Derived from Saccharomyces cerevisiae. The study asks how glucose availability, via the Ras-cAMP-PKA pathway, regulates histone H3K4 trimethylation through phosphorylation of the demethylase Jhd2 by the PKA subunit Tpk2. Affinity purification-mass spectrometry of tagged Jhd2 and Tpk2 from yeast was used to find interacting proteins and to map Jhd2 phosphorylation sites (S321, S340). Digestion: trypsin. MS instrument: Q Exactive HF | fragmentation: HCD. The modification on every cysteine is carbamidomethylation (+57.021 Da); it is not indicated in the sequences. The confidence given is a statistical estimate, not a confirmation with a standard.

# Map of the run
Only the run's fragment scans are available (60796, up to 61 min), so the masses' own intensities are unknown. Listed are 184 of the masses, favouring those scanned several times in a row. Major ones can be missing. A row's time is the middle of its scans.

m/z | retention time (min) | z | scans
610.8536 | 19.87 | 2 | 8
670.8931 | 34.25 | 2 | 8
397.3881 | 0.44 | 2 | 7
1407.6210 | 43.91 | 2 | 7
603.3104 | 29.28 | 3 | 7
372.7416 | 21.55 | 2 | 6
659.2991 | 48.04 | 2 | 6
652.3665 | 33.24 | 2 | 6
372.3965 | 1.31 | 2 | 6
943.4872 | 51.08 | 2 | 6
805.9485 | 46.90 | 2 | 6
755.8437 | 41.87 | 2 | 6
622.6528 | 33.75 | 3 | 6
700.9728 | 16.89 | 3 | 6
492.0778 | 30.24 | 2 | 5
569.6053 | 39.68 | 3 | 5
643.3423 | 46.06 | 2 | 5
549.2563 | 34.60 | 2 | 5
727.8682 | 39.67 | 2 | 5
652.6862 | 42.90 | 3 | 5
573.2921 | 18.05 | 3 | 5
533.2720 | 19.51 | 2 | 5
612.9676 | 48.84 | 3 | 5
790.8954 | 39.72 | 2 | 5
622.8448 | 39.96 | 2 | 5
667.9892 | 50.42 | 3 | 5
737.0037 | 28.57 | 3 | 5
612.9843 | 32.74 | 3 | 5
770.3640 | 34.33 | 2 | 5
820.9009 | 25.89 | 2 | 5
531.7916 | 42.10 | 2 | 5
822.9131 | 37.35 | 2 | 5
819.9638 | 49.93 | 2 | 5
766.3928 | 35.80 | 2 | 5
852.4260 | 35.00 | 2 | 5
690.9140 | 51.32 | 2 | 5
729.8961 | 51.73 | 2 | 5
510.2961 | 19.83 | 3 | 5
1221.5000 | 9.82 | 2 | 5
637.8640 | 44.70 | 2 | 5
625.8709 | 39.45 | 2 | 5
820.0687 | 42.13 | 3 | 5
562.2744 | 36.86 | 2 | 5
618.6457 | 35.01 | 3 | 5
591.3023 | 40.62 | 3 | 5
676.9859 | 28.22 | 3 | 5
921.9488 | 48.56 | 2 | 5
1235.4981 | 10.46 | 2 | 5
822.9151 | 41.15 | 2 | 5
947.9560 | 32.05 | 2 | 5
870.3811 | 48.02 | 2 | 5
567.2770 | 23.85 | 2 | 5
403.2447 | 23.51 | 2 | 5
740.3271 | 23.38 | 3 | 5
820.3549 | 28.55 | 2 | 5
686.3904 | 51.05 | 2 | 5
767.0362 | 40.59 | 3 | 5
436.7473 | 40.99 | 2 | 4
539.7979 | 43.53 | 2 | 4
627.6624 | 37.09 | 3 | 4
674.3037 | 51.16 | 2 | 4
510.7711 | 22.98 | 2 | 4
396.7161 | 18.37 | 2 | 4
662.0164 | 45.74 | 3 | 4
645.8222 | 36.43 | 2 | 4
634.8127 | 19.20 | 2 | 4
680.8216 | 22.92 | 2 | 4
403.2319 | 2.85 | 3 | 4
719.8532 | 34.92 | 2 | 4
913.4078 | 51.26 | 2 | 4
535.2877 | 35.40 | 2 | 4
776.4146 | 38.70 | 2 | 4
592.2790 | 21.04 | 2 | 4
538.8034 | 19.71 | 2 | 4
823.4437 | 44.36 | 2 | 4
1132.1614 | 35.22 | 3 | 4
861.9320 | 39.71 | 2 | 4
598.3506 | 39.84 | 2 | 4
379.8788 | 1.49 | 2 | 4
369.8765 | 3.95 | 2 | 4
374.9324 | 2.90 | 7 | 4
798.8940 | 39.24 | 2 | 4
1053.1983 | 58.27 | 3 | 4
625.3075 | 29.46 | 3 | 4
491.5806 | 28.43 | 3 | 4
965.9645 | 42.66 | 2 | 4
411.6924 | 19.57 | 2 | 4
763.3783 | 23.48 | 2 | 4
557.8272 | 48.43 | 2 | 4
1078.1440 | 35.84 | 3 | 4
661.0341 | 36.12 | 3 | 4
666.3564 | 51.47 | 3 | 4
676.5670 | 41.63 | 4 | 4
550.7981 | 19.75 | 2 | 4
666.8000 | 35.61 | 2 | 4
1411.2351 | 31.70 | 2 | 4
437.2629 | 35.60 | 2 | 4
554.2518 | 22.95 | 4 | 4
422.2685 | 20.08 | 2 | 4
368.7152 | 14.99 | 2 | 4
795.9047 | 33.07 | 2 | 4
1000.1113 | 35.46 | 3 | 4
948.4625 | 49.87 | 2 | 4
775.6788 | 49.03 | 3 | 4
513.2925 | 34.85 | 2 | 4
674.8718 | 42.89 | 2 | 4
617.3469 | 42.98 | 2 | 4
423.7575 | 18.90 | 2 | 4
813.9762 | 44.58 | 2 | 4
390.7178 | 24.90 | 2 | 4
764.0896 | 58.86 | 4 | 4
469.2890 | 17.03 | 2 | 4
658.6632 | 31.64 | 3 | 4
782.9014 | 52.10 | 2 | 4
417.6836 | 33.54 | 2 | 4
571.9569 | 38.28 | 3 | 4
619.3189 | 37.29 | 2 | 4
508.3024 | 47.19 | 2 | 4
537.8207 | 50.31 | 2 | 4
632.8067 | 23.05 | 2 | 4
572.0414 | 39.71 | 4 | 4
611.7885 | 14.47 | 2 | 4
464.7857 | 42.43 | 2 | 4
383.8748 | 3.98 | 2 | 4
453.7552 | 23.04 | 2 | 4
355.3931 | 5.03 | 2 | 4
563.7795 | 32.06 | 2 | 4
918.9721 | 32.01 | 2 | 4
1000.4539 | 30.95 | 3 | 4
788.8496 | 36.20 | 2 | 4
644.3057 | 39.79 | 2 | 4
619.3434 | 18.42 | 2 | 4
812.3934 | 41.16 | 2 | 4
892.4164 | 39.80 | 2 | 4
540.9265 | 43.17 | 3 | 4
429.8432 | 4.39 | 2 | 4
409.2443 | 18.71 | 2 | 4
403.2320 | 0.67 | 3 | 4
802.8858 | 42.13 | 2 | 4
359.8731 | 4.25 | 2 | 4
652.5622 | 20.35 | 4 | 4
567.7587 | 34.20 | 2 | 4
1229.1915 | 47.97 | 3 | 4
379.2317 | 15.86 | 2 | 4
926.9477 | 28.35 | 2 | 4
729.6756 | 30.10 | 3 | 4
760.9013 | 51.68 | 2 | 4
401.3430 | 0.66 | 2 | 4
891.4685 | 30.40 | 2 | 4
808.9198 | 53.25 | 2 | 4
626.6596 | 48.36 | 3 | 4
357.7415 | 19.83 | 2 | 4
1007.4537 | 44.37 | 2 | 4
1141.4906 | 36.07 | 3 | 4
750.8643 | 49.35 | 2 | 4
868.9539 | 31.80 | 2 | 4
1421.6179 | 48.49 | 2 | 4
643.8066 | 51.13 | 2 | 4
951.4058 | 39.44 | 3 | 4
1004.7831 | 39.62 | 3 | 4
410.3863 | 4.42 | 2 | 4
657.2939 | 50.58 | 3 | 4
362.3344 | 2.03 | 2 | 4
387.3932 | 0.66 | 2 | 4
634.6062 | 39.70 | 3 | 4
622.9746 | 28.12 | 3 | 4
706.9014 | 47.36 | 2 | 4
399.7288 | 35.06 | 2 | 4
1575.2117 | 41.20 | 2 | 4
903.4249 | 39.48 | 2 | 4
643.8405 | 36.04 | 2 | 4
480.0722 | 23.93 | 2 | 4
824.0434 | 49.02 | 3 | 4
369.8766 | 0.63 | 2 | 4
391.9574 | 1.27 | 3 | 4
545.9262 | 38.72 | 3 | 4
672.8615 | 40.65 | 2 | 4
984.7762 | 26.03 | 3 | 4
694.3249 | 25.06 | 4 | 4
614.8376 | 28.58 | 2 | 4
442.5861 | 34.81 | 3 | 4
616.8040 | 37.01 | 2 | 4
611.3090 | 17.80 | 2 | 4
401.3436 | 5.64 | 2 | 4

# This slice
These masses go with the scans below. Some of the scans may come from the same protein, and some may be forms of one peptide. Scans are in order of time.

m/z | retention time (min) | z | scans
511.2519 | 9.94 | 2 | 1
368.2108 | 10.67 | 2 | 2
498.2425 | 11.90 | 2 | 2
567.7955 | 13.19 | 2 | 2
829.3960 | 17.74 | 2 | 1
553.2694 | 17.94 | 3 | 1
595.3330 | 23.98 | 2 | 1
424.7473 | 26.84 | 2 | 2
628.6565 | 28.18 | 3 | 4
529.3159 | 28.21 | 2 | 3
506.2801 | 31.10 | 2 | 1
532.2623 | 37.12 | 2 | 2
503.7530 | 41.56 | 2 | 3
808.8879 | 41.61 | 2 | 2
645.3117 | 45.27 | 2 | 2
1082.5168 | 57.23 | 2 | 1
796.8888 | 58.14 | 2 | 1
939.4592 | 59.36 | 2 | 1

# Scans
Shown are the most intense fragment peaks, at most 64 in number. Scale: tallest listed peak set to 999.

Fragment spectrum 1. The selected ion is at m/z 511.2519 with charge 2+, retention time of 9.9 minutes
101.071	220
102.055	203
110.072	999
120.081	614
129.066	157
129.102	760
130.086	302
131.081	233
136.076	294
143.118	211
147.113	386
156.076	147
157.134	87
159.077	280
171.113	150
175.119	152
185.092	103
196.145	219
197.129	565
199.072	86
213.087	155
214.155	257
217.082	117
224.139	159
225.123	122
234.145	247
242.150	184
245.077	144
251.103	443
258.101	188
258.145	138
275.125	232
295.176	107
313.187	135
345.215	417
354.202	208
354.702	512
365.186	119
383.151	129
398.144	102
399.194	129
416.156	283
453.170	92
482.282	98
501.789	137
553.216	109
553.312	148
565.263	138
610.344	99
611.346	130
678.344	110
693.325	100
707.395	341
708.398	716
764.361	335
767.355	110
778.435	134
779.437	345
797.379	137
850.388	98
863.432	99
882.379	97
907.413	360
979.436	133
Top candidate: SAVAQAESMK
Estimated probability: 0.90
Assignments: y(1) at 147.113, y(3) at 365.186, y(5) at 565.263, y(6) at 693.325, y(7) at 764.361, y(8) at 863.432, b(2) at 159.077, b(3) at 258.145, y(1)-H2O at 129.102, y(1)-NH3 at 130.086, a(2) at 131.081, immonium Q at 101.071, immonium E at 102.055

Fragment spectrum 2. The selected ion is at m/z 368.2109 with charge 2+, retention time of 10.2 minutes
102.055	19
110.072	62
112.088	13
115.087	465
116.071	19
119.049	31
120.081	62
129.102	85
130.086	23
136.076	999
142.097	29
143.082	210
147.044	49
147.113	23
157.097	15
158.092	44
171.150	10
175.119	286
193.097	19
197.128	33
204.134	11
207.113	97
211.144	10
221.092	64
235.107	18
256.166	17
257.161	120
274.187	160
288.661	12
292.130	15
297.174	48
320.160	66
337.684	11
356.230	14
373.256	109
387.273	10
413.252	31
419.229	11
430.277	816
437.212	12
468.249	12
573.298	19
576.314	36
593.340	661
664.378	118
Top candidate: AAYGVVR
Estimated probability: 0.99
Assignments: y(1) at 175.119, y(2) at 274.187, y(3) at 373.256, y(4) at 430.277, y(5) at 593.340, y(5)(2+) at 297.174, y(6) at 664.378, b(2) at 143.082, y(1)-NH3 at 158.092, y(2)-NH3 at 257.161, y(3)-NH3 at 356.230, y(4)-NH3 at 413.252, y(5)-NH3 at 576.314, y(5)-NH3(2+) at 288.661, a(2) at 115.087, internal GV-CO at 129.102, internal GV at 157.097, internal YG-CO at 193.097, internal AY-CO at 207.113, internal YG at 221.092, internal AY at 235.107, internal GVV at 256.166, internal AYG at 292.130, internal YGV at 320.160, internal YGVV at 419.229, immonium R-NH3 at 112.088, immonium Y at 136.076

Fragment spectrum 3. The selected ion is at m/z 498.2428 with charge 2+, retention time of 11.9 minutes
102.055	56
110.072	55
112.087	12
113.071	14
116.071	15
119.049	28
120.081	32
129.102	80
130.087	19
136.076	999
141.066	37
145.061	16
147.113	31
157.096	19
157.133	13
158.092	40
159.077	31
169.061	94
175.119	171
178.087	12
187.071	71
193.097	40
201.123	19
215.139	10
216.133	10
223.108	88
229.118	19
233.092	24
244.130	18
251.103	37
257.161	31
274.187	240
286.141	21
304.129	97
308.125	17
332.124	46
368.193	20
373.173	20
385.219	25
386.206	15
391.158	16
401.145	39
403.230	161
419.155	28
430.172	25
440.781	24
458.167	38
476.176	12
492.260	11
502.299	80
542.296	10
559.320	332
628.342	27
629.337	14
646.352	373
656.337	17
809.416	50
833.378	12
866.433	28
Top candidate: EGYSGVEVR
Estimated probability: 0.99
Assignments: y(1) at 175.119, y(2) at 274.187, y(3) at 403.230, y(4) at 502.299, y(5) at 559.320, y(6) at 646.352, y(7) at 809.416, y(8) at 866.433, b(2) at 187.071, y(1)-NH3 at 158.092, y(2)-NH3 at 257.161, y(3)-H2O at 385.219, y(3)-NH3 at 386.206, y(5)-NH3 at 542.296, y(6)-H2O at 628.342, b(2)-H2O at 169.061, b(3)-H2O at 332.124, b(4)-H2O at 419.155, b(5)-H2O at 476.176, a(1) at 102.055, a(2) at 159.077, internal GV-CO at 129.102, internal SG at 145.061, internal GV at 157.096, internal VE-CO at 201.123, internal YS-CO at 223.108, internal VE at 229.118, internal YS-H2O at 233.092, internal SGV at 244.130, internal YS at 251.103, internal GVE at 286.141, internal GYS at 308.125, internal SGVE at 373.173, immonium R-NH3 at 112.087, immonium Y at 136.076

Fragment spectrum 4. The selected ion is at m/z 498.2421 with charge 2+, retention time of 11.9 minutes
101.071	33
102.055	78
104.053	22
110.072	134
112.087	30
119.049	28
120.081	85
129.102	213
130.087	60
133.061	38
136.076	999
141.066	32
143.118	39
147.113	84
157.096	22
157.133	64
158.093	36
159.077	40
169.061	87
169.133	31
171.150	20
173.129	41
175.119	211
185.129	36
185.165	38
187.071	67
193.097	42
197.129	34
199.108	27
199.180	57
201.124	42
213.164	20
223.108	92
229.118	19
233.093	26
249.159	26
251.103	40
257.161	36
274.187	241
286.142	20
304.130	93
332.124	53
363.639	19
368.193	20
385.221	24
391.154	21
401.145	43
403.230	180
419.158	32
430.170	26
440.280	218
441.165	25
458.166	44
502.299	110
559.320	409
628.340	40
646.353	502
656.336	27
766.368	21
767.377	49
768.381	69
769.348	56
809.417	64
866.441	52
Same precursor as scan 3 and at about the same time. The peaks in common include that scan's y(1), y(2), y(3), y(4), y(5), y(6), y(7) and y(8).
Top candidate: EGYSGVEVR
Estimated probability: 0.99
Assignments: y(1) at 175.119, y(2) at 274.187, y(3) at 403.230, y(4) at 502.299, y(5) at 559.320, y(6) at 646.353, y(7) at 809.417, y(8) at 866.441, b(2) at 187.071, y(1)-NH3 at 158.093, y(2)-NH3 at 257.161, y(3)-H2O at 385.221, y(6)-H2O at 628.340, b(2)-H2O at 169.061, b(3)-H2O at 332.124, b(4)-H2O at 419.158, a(1) at 102.055, a(2) at 159.077, internal GV-CO at 129.102, internal GV at 157.096, internal VE-CO at 201.124, internal YS-CO at 223.108, internal VE at 229.118, internal YS-H2O at 233.093, internal YS at 251.103, internal GVE at 286.142, immonium R-NH3 at 112.087, immonium Y at 136.076

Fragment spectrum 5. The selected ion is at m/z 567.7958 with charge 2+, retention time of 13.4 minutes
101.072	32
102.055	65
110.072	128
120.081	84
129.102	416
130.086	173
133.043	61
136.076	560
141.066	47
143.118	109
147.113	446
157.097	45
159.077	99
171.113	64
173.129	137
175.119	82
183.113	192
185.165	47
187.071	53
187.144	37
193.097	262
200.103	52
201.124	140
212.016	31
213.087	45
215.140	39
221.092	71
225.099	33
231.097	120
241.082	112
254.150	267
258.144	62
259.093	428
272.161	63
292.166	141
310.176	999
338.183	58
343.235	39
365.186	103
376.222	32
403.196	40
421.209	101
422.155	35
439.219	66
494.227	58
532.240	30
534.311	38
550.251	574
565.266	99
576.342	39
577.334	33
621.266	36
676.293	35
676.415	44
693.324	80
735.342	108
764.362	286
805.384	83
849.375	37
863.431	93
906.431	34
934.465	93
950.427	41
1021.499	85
Against scan 1, this peptide measures about 113.09 Da heavier. Shared peaks include scan 1's y(1), y(3), y(5), y(6), y(7) and y(8). Moved by the same mass: scan 1's b(2) to 272.161 (b(3) here).
Top candidate: LSAVAQAESMK
Estimated probability: 0.99
Assignments: y(1) at 147.113, y(3) at 365.186, y(4) at 494.227, y(5) at 565.266, y(6) at 693.324, y(7) at 764.362, y(8) at 863.431, y(9) at 934.465, y(10) at 1021.499, b(2) at 201.124, b(3) at 272.161, y(1)-H2O at 129.102, y(1)-NH3 at 130.086, y(6)-NH3 at 676.293, b(2)-H2O at 183.113, b(3)-H2O at 254.150, a(2) at 173.129, internal SAV at 258.144, immonium Q at 101.072, immonium E at 102.055

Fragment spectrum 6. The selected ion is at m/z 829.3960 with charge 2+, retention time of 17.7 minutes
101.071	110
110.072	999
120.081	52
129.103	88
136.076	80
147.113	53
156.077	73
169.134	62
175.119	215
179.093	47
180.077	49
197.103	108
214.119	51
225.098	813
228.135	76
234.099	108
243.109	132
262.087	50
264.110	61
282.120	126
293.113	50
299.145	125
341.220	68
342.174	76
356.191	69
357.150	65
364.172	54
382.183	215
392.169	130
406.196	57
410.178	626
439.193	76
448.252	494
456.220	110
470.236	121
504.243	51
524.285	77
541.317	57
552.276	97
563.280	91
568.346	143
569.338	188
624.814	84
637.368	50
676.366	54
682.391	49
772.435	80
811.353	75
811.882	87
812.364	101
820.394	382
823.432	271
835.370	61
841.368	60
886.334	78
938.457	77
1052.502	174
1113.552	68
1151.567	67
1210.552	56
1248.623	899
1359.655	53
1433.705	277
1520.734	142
Top candidate: HSGQPVNDFIDTATR
Estimated probability: 0.99
Assignments: y(1) at 175.119, y(4) at 448.252, y(5) at 563.280, y(6) at 676.366, y(7) at 823.432, y(8) at 938.457, y(9) at 1052.502, y(10) at 1151.567, y(11) at 1248.623, y(11)(2+) at 624.814, y(13) at 1433.705, y(14) at 1520.734, b(2) at 225.098, b(3) at 282.120, b(4) at 410.178, b(8) at 835.370, b(11) at 1210.552, y(12)-NH3 at 1359.655, b(3)-H2O at 264.110, b(4)-H2O at 392.169, a(2) at 197.103, a(4) at 382.183, precursor-H2O(2+) at 820.394, internal VN at 214.119, immonium Q at 101.071, immonium H at 110.072, immonium F at 120.081

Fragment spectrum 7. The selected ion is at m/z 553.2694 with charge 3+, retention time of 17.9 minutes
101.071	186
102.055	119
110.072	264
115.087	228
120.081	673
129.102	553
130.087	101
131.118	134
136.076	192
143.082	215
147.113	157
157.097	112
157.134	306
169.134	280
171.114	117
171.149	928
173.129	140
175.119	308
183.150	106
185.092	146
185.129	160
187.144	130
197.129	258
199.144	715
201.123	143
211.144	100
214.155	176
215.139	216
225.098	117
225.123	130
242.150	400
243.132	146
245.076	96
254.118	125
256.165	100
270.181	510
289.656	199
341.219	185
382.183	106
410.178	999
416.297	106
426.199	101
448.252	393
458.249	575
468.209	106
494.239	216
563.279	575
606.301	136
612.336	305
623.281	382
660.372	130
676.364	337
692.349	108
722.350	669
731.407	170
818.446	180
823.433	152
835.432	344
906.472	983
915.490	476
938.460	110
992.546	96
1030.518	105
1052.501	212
Same neutral mass as scan 6, in a different charge state and at about the same time. Recurring here: scan 6's b(4), y(1), y(4), y(5), y(6), y(7), y(8) and y(9).
Top candidate: HSGQPVNDFIDTATR
Estimated probability: 0.99
Assignments: y(1) at 175.119, y(4) at 448.252, y(5) at 563.279, y(6) at 676.364, y(7) at 823.433, y(8) at 938.460, y(9) at 1052.501, b(2) at 225.098, b(4) at 410.178, b(5)(2+) at 254.118, b(6) at 606.301, a(4) at 382.183, internal PVND at 426.199, immonium Q at 101.071, immonium H at 110.072, immonium F at 120.081

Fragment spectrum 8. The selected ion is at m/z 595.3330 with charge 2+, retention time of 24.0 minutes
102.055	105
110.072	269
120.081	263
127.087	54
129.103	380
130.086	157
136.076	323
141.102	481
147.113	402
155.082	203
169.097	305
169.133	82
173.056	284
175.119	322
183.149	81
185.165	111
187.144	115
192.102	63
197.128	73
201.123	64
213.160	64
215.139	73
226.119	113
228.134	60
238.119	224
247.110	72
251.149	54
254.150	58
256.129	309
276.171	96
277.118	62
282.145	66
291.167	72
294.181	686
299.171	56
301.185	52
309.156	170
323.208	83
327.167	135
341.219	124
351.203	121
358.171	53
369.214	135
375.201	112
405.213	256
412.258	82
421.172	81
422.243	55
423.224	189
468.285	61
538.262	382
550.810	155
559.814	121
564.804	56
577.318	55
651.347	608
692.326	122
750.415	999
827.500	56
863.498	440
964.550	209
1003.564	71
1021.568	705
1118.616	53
Top candidate: APGTIVLYAER
Estimated probability: 0.99
Assignments: y(1) at 175.119, y(3) at 375.201, y(4) at 538.262, y(5) at 651.347, y(6) at 750.415, y(7) at 863.498, y(8) at 964.550, y(9) at 1021.568, y(10) at 1118.616, y(10)(2+) at 559.814, b(2) at 169.097, b(3) at 226.119, b(4) at 327.167, y(3)-NH3 at 358.171, y(9)-H2O at 1003.564, y(10)-H2O(2+) at 550.810, b(4)-H2O at 309.156, b(5)-H2O at 422.243, a(2) at 141.102, a(4) at 299.171, internal PG-CO at 127.087, internal PG at 155.082, internal IV-CO at 185.165, internal TI-CO at 187.144, internal TI-H2O at 197.128, internal IV at 213.160, internal TI at 215.139, internal PGT-H2O at 238.119, internal PGT at 256.129, internal PGTI at 369.214, internal PGTIV at 468.285, immonium E at 102.055, immonium Y at 136.076

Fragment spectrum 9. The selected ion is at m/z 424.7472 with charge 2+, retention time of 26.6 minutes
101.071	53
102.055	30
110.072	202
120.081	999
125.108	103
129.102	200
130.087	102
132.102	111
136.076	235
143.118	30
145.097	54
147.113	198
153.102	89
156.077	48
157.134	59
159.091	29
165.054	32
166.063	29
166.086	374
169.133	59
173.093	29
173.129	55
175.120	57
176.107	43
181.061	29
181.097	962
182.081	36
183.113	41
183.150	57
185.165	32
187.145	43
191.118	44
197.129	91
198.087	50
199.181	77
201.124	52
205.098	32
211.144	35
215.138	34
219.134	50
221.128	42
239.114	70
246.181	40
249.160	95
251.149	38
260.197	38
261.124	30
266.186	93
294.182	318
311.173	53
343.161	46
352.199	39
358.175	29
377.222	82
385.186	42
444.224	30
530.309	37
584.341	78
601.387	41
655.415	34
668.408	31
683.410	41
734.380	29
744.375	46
Top candidate: unassigned

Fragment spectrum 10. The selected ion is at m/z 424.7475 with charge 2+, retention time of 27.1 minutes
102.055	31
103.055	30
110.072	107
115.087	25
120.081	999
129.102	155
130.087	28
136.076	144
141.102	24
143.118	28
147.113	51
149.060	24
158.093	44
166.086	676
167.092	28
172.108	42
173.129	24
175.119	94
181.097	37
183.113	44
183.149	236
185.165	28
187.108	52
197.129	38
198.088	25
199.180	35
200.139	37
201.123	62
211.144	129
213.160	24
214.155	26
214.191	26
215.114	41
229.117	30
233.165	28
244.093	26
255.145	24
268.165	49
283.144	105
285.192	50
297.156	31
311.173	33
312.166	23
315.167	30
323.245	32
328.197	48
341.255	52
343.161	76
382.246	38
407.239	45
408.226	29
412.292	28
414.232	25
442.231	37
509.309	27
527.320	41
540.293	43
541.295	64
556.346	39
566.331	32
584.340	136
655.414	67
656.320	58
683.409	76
Top candidate: KLVADGVF
Estimated probability: 0.95
Assignments: y(1) at 166.086, b(3) at 341.255, b(4) at 412.292, b(5) at 527.320, b(6) at 584.340, b(7) at 683.409, b(3)-H2O at 323.245, b(5)-H2O at 509.309, b(6)-H2O at 566.331, a(2) at 214.191, a(6) at 556.346, a(7) at 655.414, internal LV-CO at 185.165, internal LV at 213.160, internal ADG at 244.093, internal VADG at 343.161, immonium F at 120.081, y(1) iso1 at 167.092

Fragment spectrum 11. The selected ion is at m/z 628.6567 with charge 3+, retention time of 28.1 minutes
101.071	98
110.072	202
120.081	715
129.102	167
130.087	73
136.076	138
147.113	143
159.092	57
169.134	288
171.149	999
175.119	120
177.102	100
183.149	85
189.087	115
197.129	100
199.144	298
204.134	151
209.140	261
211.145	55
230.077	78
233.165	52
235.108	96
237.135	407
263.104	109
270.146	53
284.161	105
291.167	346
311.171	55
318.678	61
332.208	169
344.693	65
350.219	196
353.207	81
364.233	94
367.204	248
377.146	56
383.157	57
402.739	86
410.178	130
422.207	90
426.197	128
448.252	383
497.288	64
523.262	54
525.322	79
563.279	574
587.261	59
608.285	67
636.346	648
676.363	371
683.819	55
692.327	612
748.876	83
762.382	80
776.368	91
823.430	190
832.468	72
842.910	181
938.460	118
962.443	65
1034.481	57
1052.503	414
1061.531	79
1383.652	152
Relative to scan 7, the neutral mass is about 226.16 Da heavier. The peaks in common include that scan's y(1), y(4), y(5), y(6), y(7), y(8) and y(9). Moved by the same mass, divided by the ion's charge: scan 7's b(4) to 636.346 (b(6) here), b(5)(2+) to 367.204 (b(7)(2+) here), b(6) to 832.468 (b(8) here).
Top candidate: LIHSGQPVNDFIDTATR
Estimated probability: 0.99
Assignments: y(1) at 175.119, y(4) at 448.252, y(5) at 563.279, y(6) at 676.363, y(7) at 823.430, y(8) at 938.460, y(9) at 1052.503, b(3) at 364.233, b(6) at 636.346, b(6)(2+) at 318.678, b(7)(2+) at 367.204, b(8) at 832.468, b(10) at 1061.531, internal PVN at 311.171, internal NDF at 377.146, internal HSGQ at 410.178, internal PVND at 426.197, immonium Q at 101.071, immonium H at 110.072, immonium F at 120.081

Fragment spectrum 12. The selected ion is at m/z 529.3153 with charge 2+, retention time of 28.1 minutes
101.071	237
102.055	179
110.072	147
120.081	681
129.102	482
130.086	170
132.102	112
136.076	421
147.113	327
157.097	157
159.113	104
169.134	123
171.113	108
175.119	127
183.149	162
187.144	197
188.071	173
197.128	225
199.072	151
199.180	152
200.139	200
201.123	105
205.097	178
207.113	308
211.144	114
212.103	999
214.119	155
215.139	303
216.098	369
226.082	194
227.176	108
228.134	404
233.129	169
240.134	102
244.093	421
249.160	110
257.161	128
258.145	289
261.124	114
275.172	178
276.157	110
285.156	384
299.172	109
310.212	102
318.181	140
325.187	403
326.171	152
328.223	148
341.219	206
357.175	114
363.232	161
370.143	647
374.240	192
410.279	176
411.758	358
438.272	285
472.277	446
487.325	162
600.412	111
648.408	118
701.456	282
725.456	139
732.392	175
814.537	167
Top candidate: NELTLLVQK
Estimated probability: 0.99
Assignments: y(1) at 147.113, y(2) at 275.172, y(3) at 374.240, y(4) at 487.325, y(5) at 600.412, y(6) at 701.456, y(7) at 814.537, b(2) at 244.093, b(3) at 357.175, y(1)-H2O at 129.102, y(1)-NH3 at 130.086, y(2)-H2O at 257.161, y(2)-NH3 at 258.145, b(2)-H2O at 226.082, a(2) at 216.098, internal LTL-H2O at 310.212, internal LTL at 328.223, internal LVQ at 341.219, immonium Q at 101.071, immonium E at 102.055

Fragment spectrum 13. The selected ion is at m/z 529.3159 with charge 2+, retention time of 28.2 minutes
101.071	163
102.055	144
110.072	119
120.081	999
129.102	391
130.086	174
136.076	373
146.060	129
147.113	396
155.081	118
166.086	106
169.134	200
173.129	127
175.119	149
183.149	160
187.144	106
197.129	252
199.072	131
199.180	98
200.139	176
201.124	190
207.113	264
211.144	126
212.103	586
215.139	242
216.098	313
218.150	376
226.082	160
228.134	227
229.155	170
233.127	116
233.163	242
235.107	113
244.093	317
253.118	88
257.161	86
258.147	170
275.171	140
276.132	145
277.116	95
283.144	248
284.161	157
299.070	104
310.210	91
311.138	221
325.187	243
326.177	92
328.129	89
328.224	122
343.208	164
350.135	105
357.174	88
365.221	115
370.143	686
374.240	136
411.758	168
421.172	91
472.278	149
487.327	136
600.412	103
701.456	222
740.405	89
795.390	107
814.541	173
The same precursor as scan 12 and at about the same time. Shared peaks include that scan's b(3), y(1), y(2), y(3), y(4), y(5), y(6) and y(7).
Top candidate: NELTLLVQK
Estimated probability: 0.99
Assignments: y(1) at 147.113, y(2) at 275.171, y(3) at 374.240, y(4) at 487.327, y(5) at 600.412, y(6) at 701.456, y(7) at 814.541, b(2) at 244.093, b(3) at 357.174, y(1)-H2O at 129.102, y(1)-NH3 at 130.086, y(2)-H2O at 257.161, y(2)-NH3 at 258.147, b(2)-H2O at 226.082, a(2) at 216.098, internal LTL-H2O at 310.210, internal LTL at 328.224, immonium Q at 101.071, immonium E at 102.055

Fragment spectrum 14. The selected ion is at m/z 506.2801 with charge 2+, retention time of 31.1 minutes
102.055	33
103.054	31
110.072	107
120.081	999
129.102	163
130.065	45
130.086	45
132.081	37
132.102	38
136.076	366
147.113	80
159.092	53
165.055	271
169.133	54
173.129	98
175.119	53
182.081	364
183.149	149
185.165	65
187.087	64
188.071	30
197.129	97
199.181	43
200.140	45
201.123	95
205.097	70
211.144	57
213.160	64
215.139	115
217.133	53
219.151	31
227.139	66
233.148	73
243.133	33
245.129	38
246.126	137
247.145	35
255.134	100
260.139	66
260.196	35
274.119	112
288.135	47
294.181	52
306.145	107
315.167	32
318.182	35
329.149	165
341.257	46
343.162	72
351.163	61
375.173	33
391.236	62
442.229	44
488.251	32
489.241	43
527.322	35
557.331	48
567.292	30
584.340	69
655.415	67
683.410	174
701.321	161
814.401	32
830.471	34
Relative to scan 10, this peptide measures about 163.07 Da heavier. Recurring here: that scan's b(3), b(5), b(6) and b(7). Moved by the same mass: scan 10's y(1) to 329.149 (y(2) here).
Top candidate: KLVADGVFY
Estimated probability: 0.98
Assignments: y(1) at 182.081, y(2) at 329.149, b(3) at 341.257, b(5) at 527.322, b(6) at 584.340, b(7) at 683.410, b(8) at 830.471, a(7) at 655.415, internal VADG at 343.162, immonium F at 120.081, immonium Y at 136.076

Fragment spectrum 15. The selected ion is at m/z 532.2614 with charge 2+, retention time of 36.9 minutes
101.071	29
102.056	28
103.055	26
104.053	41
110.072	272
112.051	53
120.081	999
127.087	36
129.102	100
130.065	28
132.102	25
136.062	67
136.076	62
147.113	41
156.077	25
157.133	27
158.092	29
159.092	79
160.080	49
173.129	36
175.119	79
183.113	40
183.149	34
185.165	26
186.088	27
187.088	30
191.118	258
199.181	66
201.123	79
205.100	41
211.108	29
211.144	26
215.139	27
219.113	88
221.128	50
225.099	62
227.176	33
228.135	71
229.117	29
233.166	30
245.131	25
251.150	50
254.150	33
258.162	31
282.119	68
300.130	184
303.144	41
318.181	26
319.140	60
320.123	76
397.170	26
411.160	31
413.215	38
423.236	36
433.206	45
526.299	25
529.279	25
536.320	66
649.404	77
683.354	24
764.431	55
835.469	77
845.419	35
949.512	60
Top candidate: FADGFLIHSG
Estimated probability: 0.50
Assignments: y(3) at 300.130, y(4) at 413.215, y(5) at 526.299, y(8) at 845.419, b(2) at 219.113, y(3)-H2O at 282.119, a(2) at 191.118, internal LI-CO at 199.181, internal HS at 225.099, internal LI at 227.176, internal IH at 251.150, internal GFL at 318.181, internal DGF at 320.123, internal DGFL at 433.206, immonium H at 110.072, immonium F at 120.081

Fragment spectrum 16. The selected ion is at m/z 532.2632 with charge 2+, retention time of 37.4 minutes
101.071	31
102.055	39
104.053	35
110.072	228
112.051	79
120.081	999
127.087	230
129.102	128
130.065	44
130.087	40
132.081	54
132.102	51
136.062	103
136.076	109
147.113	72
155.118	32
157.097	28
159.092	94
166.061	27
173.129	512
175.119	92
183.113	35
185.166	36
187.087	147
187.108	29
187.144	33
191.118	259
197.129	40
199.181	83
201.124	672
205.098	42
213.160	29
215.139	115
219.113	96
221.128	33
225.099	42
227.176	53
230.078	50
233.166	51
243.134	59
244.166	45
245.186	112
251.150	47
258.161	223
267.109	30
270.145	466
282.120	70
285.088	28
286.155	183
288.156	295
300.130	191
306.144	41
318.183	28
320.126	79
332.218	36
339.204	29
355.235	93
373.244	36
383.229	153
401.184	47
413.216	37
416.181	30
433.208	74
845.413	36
Top candidate: FADGFLIHSG
Estimated probability: 0.35
Assignments: y(3) at 300.130, y(4) at 413.216, y(8) at 845.413, b(2) at 219.113, y(3)-H2O at 282.120, a(2) at 191.118, a(3) at 306.144, internal GFL at 318.183, internal DGF at 320.126, internal DGFL at 433.208, immonium H at 110.072, immonium F at 120.081

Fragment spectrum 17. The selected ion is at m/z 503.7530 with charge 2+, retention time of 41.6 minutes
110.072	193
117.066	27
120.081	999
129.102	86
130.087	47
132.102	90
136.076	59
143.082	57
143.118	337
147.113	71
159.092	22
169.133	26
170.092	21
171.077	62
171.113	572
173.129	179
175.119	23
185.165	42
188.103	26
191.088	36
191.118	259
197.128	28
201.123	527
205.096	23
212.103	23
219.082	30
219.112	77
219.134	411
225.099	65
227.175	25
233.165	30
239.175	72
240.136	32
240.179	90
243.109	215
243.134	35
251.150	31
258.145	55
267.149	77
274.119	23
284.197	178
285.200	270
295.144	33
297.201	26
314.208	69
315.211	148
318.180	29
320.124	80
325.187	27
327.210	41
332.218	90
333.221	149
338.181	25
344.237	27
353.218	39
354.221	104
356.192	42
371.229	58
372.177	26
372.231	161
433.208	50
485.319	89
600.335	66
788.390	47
Top candidate: FADGFLIHS
Estimated probability: 0.25
Assignments: y(2) at 243.109, y(3) at 356.192, y(7) at 788.390, b(2) at 219.112, y(2)-H2O at 225.099, y(3)-H2O at 338.181, a(2) at 191.118, internal GFL at 318.180, internal DGF at 320.124, internal DGFL at 433.208, immonium H at 110.072, immonium F at 120.081

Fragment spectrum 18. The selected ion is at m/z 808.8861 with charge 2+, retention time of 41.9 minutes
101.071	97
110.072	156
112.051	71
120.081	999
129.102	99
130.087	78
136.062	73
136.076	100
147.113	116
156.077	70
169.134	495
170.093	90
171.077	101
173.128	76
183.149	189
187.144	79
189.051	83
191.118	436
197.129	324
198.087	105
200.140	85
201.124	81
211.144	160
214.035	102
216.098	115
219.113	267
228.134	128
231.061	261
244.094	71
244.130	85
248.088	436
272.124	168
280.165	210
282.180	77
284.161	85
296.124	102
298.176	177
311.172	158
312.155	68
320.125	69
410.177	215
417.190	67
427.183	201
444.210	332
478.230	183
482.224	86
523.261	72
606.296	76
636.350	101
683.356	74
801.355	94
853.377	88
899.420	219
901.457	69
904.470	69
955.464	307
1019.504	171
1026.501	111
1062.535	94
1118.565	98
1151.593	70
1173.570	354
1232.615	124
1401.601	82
Top candidate: FADGFLIHSGQPVND
Estimated probability: 0.75
Assignments: y(2) at 248.088, y(4) at 444.210, y(8) at 853.377, b(2) at 219.113, b(8) at 901.457, b(10)(2+) at 523.261, b(11) at 1173.570, y(2)-NH3 at 231.061, y(4)-NH3 at 427.183, a(2) at 191.118, internal ADG at 244.094, internal PVN at 311.172, internal DGF at 320.125, internal HSGQ at 410.177, immonium Q at 101.071, immonium H at 110.072, immonium F at 120.081

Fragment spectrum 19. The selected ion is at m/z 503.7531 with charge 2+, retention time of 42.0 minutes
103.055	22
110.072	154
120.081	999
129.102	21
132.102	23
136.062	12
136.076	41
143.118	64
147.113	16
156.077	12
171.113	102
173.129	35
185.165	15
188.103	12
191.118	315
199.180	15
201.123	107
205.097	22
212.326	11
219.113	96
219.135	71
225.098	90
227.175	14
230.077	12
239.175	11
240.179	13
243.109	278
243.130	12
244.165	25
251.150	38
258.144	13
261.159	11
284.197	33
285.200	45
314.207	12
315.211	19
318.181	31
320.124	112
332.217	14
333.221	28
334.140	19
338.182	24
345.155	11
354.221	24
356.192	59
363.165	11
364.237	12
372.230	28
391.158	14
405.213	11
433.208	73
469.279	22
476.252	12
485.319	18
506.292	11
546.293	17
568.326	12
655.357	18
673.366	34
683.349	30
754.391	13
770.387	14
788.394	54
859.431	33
Top candidate: FADGFLIHS
Estimated probability: 0.99
Assignments: y(2) at 243.109, y(3) at 356.192, y(4) at 469.279, y(6) at 673.366, y(7) at 788.394, y(8) at 859.431, b(2) at 219.113, b(3) at 334.140, b(4) at 391.158, y(2)-H2O at 225.098, y(3)-H2O at 338.182, y(6)-H2O at 655.357, y(7)-H2O at 770.387, a(2) at 191.118, a(4) at 363.165, internal LI-CO at 199.180, internal GF at 205.097, internal LI at 227.175, internal IH at 251.150, internal FL at 261.159, internal GFL at 318.181, internal DGF at 320.124, internal LIH at 364.237, internal DGFL at 433.208, immonium H at 110.072, immonium F at 120.081

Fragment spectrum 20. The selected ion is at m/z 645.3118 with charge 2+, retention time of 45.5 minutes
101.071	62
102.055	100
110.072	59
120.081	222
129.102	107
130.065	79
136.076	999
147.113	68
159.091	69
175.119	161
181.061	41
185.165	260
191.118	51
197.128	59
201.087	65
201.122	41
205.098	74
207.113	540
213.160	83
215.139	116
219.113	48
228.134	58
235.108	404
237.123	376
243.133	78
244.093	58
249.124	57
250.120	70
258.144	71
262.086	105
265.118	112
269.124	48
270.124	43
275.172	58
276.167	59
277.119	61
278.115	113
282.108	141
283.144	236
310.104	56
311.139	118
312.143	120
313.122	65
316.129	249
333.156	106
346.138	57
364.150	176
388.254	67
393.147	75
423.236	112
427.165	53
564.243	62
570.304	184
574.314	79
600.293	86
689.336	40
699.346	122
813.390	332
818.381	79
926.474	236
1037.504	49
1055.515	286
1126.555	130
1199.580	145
Top candidate: YAELNEFFTR
Estimated probability: 0.99
Assignments: y(1) at 175.119, y(2) at 276.167, y(3) at 423.236, y(4) at 570.304, y(5) at 699.346, y(6) at 813.390, y(7) at 926.474, y(8) at 1055.515, y(9) at 1126.555, b(2) at 235.108, b(3) at 364.150, y(8)-H2O at 1037.504, b(3)-H2O at 346.138, a(2) at 207.113, internal AE at 201.087, internal EL-CO at 215.139, internal LN at 228.134, internal EL at 243.133, internal NE at 244.093, internal FT at 249.124, internal EF at 277.119, immonium E at 102.055, immonium F at 120.081, immonium Y at 136.076

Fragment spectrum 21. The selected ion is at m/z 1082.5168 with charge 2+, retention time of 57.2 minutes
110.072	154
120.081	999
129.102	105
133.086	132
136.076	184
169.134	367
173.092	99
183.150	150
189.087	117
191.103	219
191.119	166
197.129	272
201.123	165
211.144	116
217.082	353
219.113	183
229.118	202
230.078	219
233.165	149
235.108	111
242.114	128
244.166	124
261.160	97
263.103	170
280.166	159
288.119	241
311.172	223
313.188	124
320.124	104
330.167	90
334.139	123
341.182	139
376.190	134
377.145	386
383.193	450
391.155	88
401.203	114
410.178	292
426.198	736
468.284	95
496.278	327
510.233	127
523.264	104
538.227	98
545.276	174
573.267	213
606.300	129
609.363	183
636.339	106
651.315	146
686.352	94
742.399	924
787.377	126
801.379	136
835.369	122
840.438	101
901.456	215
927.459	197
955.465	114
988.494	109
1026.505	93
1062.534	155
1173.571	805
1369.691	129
Top candidate: FADGFLIHSGQPVNDFIDTA
Estimated probability: 0.99
Assignments: y(2) at 191.103, b(2) at 219.113, b(3) at 334.139, b(5) at 538.227, b(6) at 651.315, b(8) at 901.456, b(9) at 988.494, b(10)(2+) at 523.264, b(11) at 1173.571, b(13) at 1369.691, y(2)-H2O at 173.092, y(3)-H2O at 288.119, y(4)-H2O at 401.203, a(2) at 191.119, a(5) at 510.233, internal PVN at 311.172, internal DGF at 320.124, internal IDT at 330.167, internal DFI at 376.190, internal NDF at 377.145, internal HSGQ at 410.178, internal PVND at 426.198, internal PVNDF at 573.267, internal PVNDFI at 686.352, immonium H at 110.072, immonium F at 120.081

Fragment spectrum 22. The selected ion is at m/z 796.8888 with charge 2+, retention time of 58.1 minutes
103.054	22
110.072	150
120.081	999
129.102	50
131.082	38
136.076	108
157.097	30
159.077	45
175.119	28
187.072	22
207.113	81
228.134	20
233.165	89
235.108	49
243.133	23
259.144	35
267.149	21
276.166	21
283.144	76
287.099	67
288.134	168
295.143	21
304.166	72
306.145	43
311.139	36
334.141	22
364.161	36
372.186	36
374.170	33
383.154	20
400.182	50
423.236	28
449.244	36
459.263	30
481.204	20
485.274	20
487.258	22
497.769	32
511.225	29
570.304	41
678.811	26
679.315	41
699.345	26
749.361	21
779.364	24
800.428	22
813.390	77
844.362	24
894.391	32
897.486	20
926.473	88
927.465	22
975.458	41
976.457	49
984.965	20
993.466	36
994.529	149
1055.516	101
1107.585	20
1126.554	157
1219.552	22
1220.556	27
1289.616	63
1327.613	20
Against scan 20, this peptide measures about 303.15 Da heavier. Shared peaks include that scan's y(2), y(3), y(4), y(5), y(6), y(7), y(8) and y(9).
Top candidate: GVFYAELNEFFTR
Estimated probability: 0.99
Assignments: y(1) at 175.119, y(2) at 276.166, y(3) at 423.236, y(4) at 570.304, y(5) at 699.345, y(6) at 813.390, y(7) at 926.473, y(8) at 1055.516, y(9) at 1126.554, y(10) at 1289.616, b(2) at 157.097, b(3) at 304.166, a(2) at 129.102, internal YA-CO at 207.113, internal LN at 228.134, internal YA at 235.108, internal EL at 243.133, internal FF-CO at 267.149, internal FY-CO at 283.144, internal FF at 295.143, internal FY at 311.139, immonium F at 120.081, immonium Y at 136.076

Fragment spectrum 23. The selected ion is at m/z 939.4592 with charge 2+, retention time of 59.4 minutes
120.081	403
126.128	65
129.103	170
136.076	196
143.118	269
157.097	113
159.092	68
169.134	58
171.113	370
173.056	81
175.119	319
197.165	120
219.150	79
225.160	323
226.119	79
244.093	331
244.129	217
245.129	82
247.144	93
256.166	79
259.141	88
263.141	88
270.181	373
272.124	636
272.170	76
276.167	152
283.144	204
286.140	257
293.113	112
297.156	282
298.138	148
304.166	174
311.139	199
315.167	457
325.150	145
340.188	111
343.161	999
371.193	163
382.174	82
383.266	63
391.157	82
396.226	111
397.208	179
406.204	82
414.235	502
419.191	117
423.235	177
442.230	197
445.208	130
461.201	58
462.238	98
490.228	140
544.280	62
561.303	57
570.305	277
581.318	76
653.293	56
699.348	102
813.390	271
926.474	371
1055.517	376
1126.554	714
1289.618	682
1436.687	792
Compared with scan 22, the neutral mass is about 285.14 Da heavier. The peaks in common include that scan's y(3), y(4), y(5), y(6), y(7), y(8), y(9) and y(10). Shifted by that mass: that scan's b(2) to 442.230 (b(5) here).
Top candidate: VADGVFYAELNEFFTR
Estimated probability: 0.99
Assignments: y(1) at 175.119, y(2) at 276.167, y(3) at 423.235, y(4) at 570.305, y(5) at 699.348, y(6) at 813.390, y(7) at 926.474, y(8) at 1055.517, y(9) at 1126.554, y(10) at 1289.618, y(11) at 1436.687, b(2) at 171.113, b(3) at 286.140, b(4) at 343.161, b(5) at 442.230, y(2)-NH3 at 259.141, b(4)-H2O at 325.150, a(2) at 143.118, a(4) at 315.167, a(5) at 414.235, internal GV-CO at 129.103, internal GV at 157.097, internal DG at 173.056, internal VF-CO at 219.150, internal NE at 244.093, internal VF at 247.144, internal DGV at 272.124, internal FY-CO at 283.144, internal GVF at 304.166, internal FY at 311.139, internal FYA at 382.174, internal DGVF at 419.191, immonium F at 120.081, immonium Y at 136.076

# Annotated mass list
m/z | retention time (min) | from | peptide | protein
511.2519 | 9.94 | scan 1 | SAVAQAESMK | RPS3
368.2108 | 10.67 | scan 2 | AAYGVVR | RPS3
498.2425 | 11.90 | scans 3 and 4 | EGYSGVEVR | RPS3
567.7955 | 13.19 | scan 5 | LSAVAQAESMK | RPS3
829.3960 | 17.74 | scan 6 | HSGQPVNDFIDTATR | RPS3
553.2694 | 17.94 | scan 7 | HSGQPVNDFIDTATR | RPS3
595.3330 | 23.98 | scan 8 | APGTIVLYAER | RPS3
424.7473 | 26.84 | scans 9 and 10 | KLVADGVF | RPS3
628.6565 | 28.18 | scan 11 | LIHSGQPVNDFIDTATR | RPS3
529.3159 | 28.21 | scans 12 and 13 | NELTLLVQK | RPS3
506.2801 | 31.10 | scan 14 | KLVADGVFY | RPS3
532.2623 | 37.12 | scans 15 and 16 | FADGFLIHSG (only a guess) | RPS3, if the peptide is right
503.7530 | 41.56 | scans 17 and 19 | FADGFLIHS | RPS3
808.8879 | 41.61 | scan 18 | FADGFLIHSGQPVND (uncertain) | RPS3, if the peptide is right
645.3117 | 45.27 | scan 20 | YAELNEFFTR | RPS3
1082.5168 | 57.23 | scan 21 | FADGFLIHSGQPVNDFIDTA | RPS3
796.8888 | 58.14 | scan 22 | GVFYAELNEFFTR | RPS3
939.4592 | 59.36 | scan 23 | VADGVFYAELNEFFTR | RPS3

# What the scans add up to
- Scans 1, 2, 3, 4, 5, 6, 7, 8, 10, 11, 12, 13, 14, 19, 20, 21, 22 and 23: 15 peptides of Small ribosomal subunit protein uS3 (RPS3, P05750). These scans cover residues 10-27, 32-40, 67-75, 80-90, 96-106, 118-124 and 152-173 of its 240 residues. Scans 15, 16, 17 and 18 may belong here too.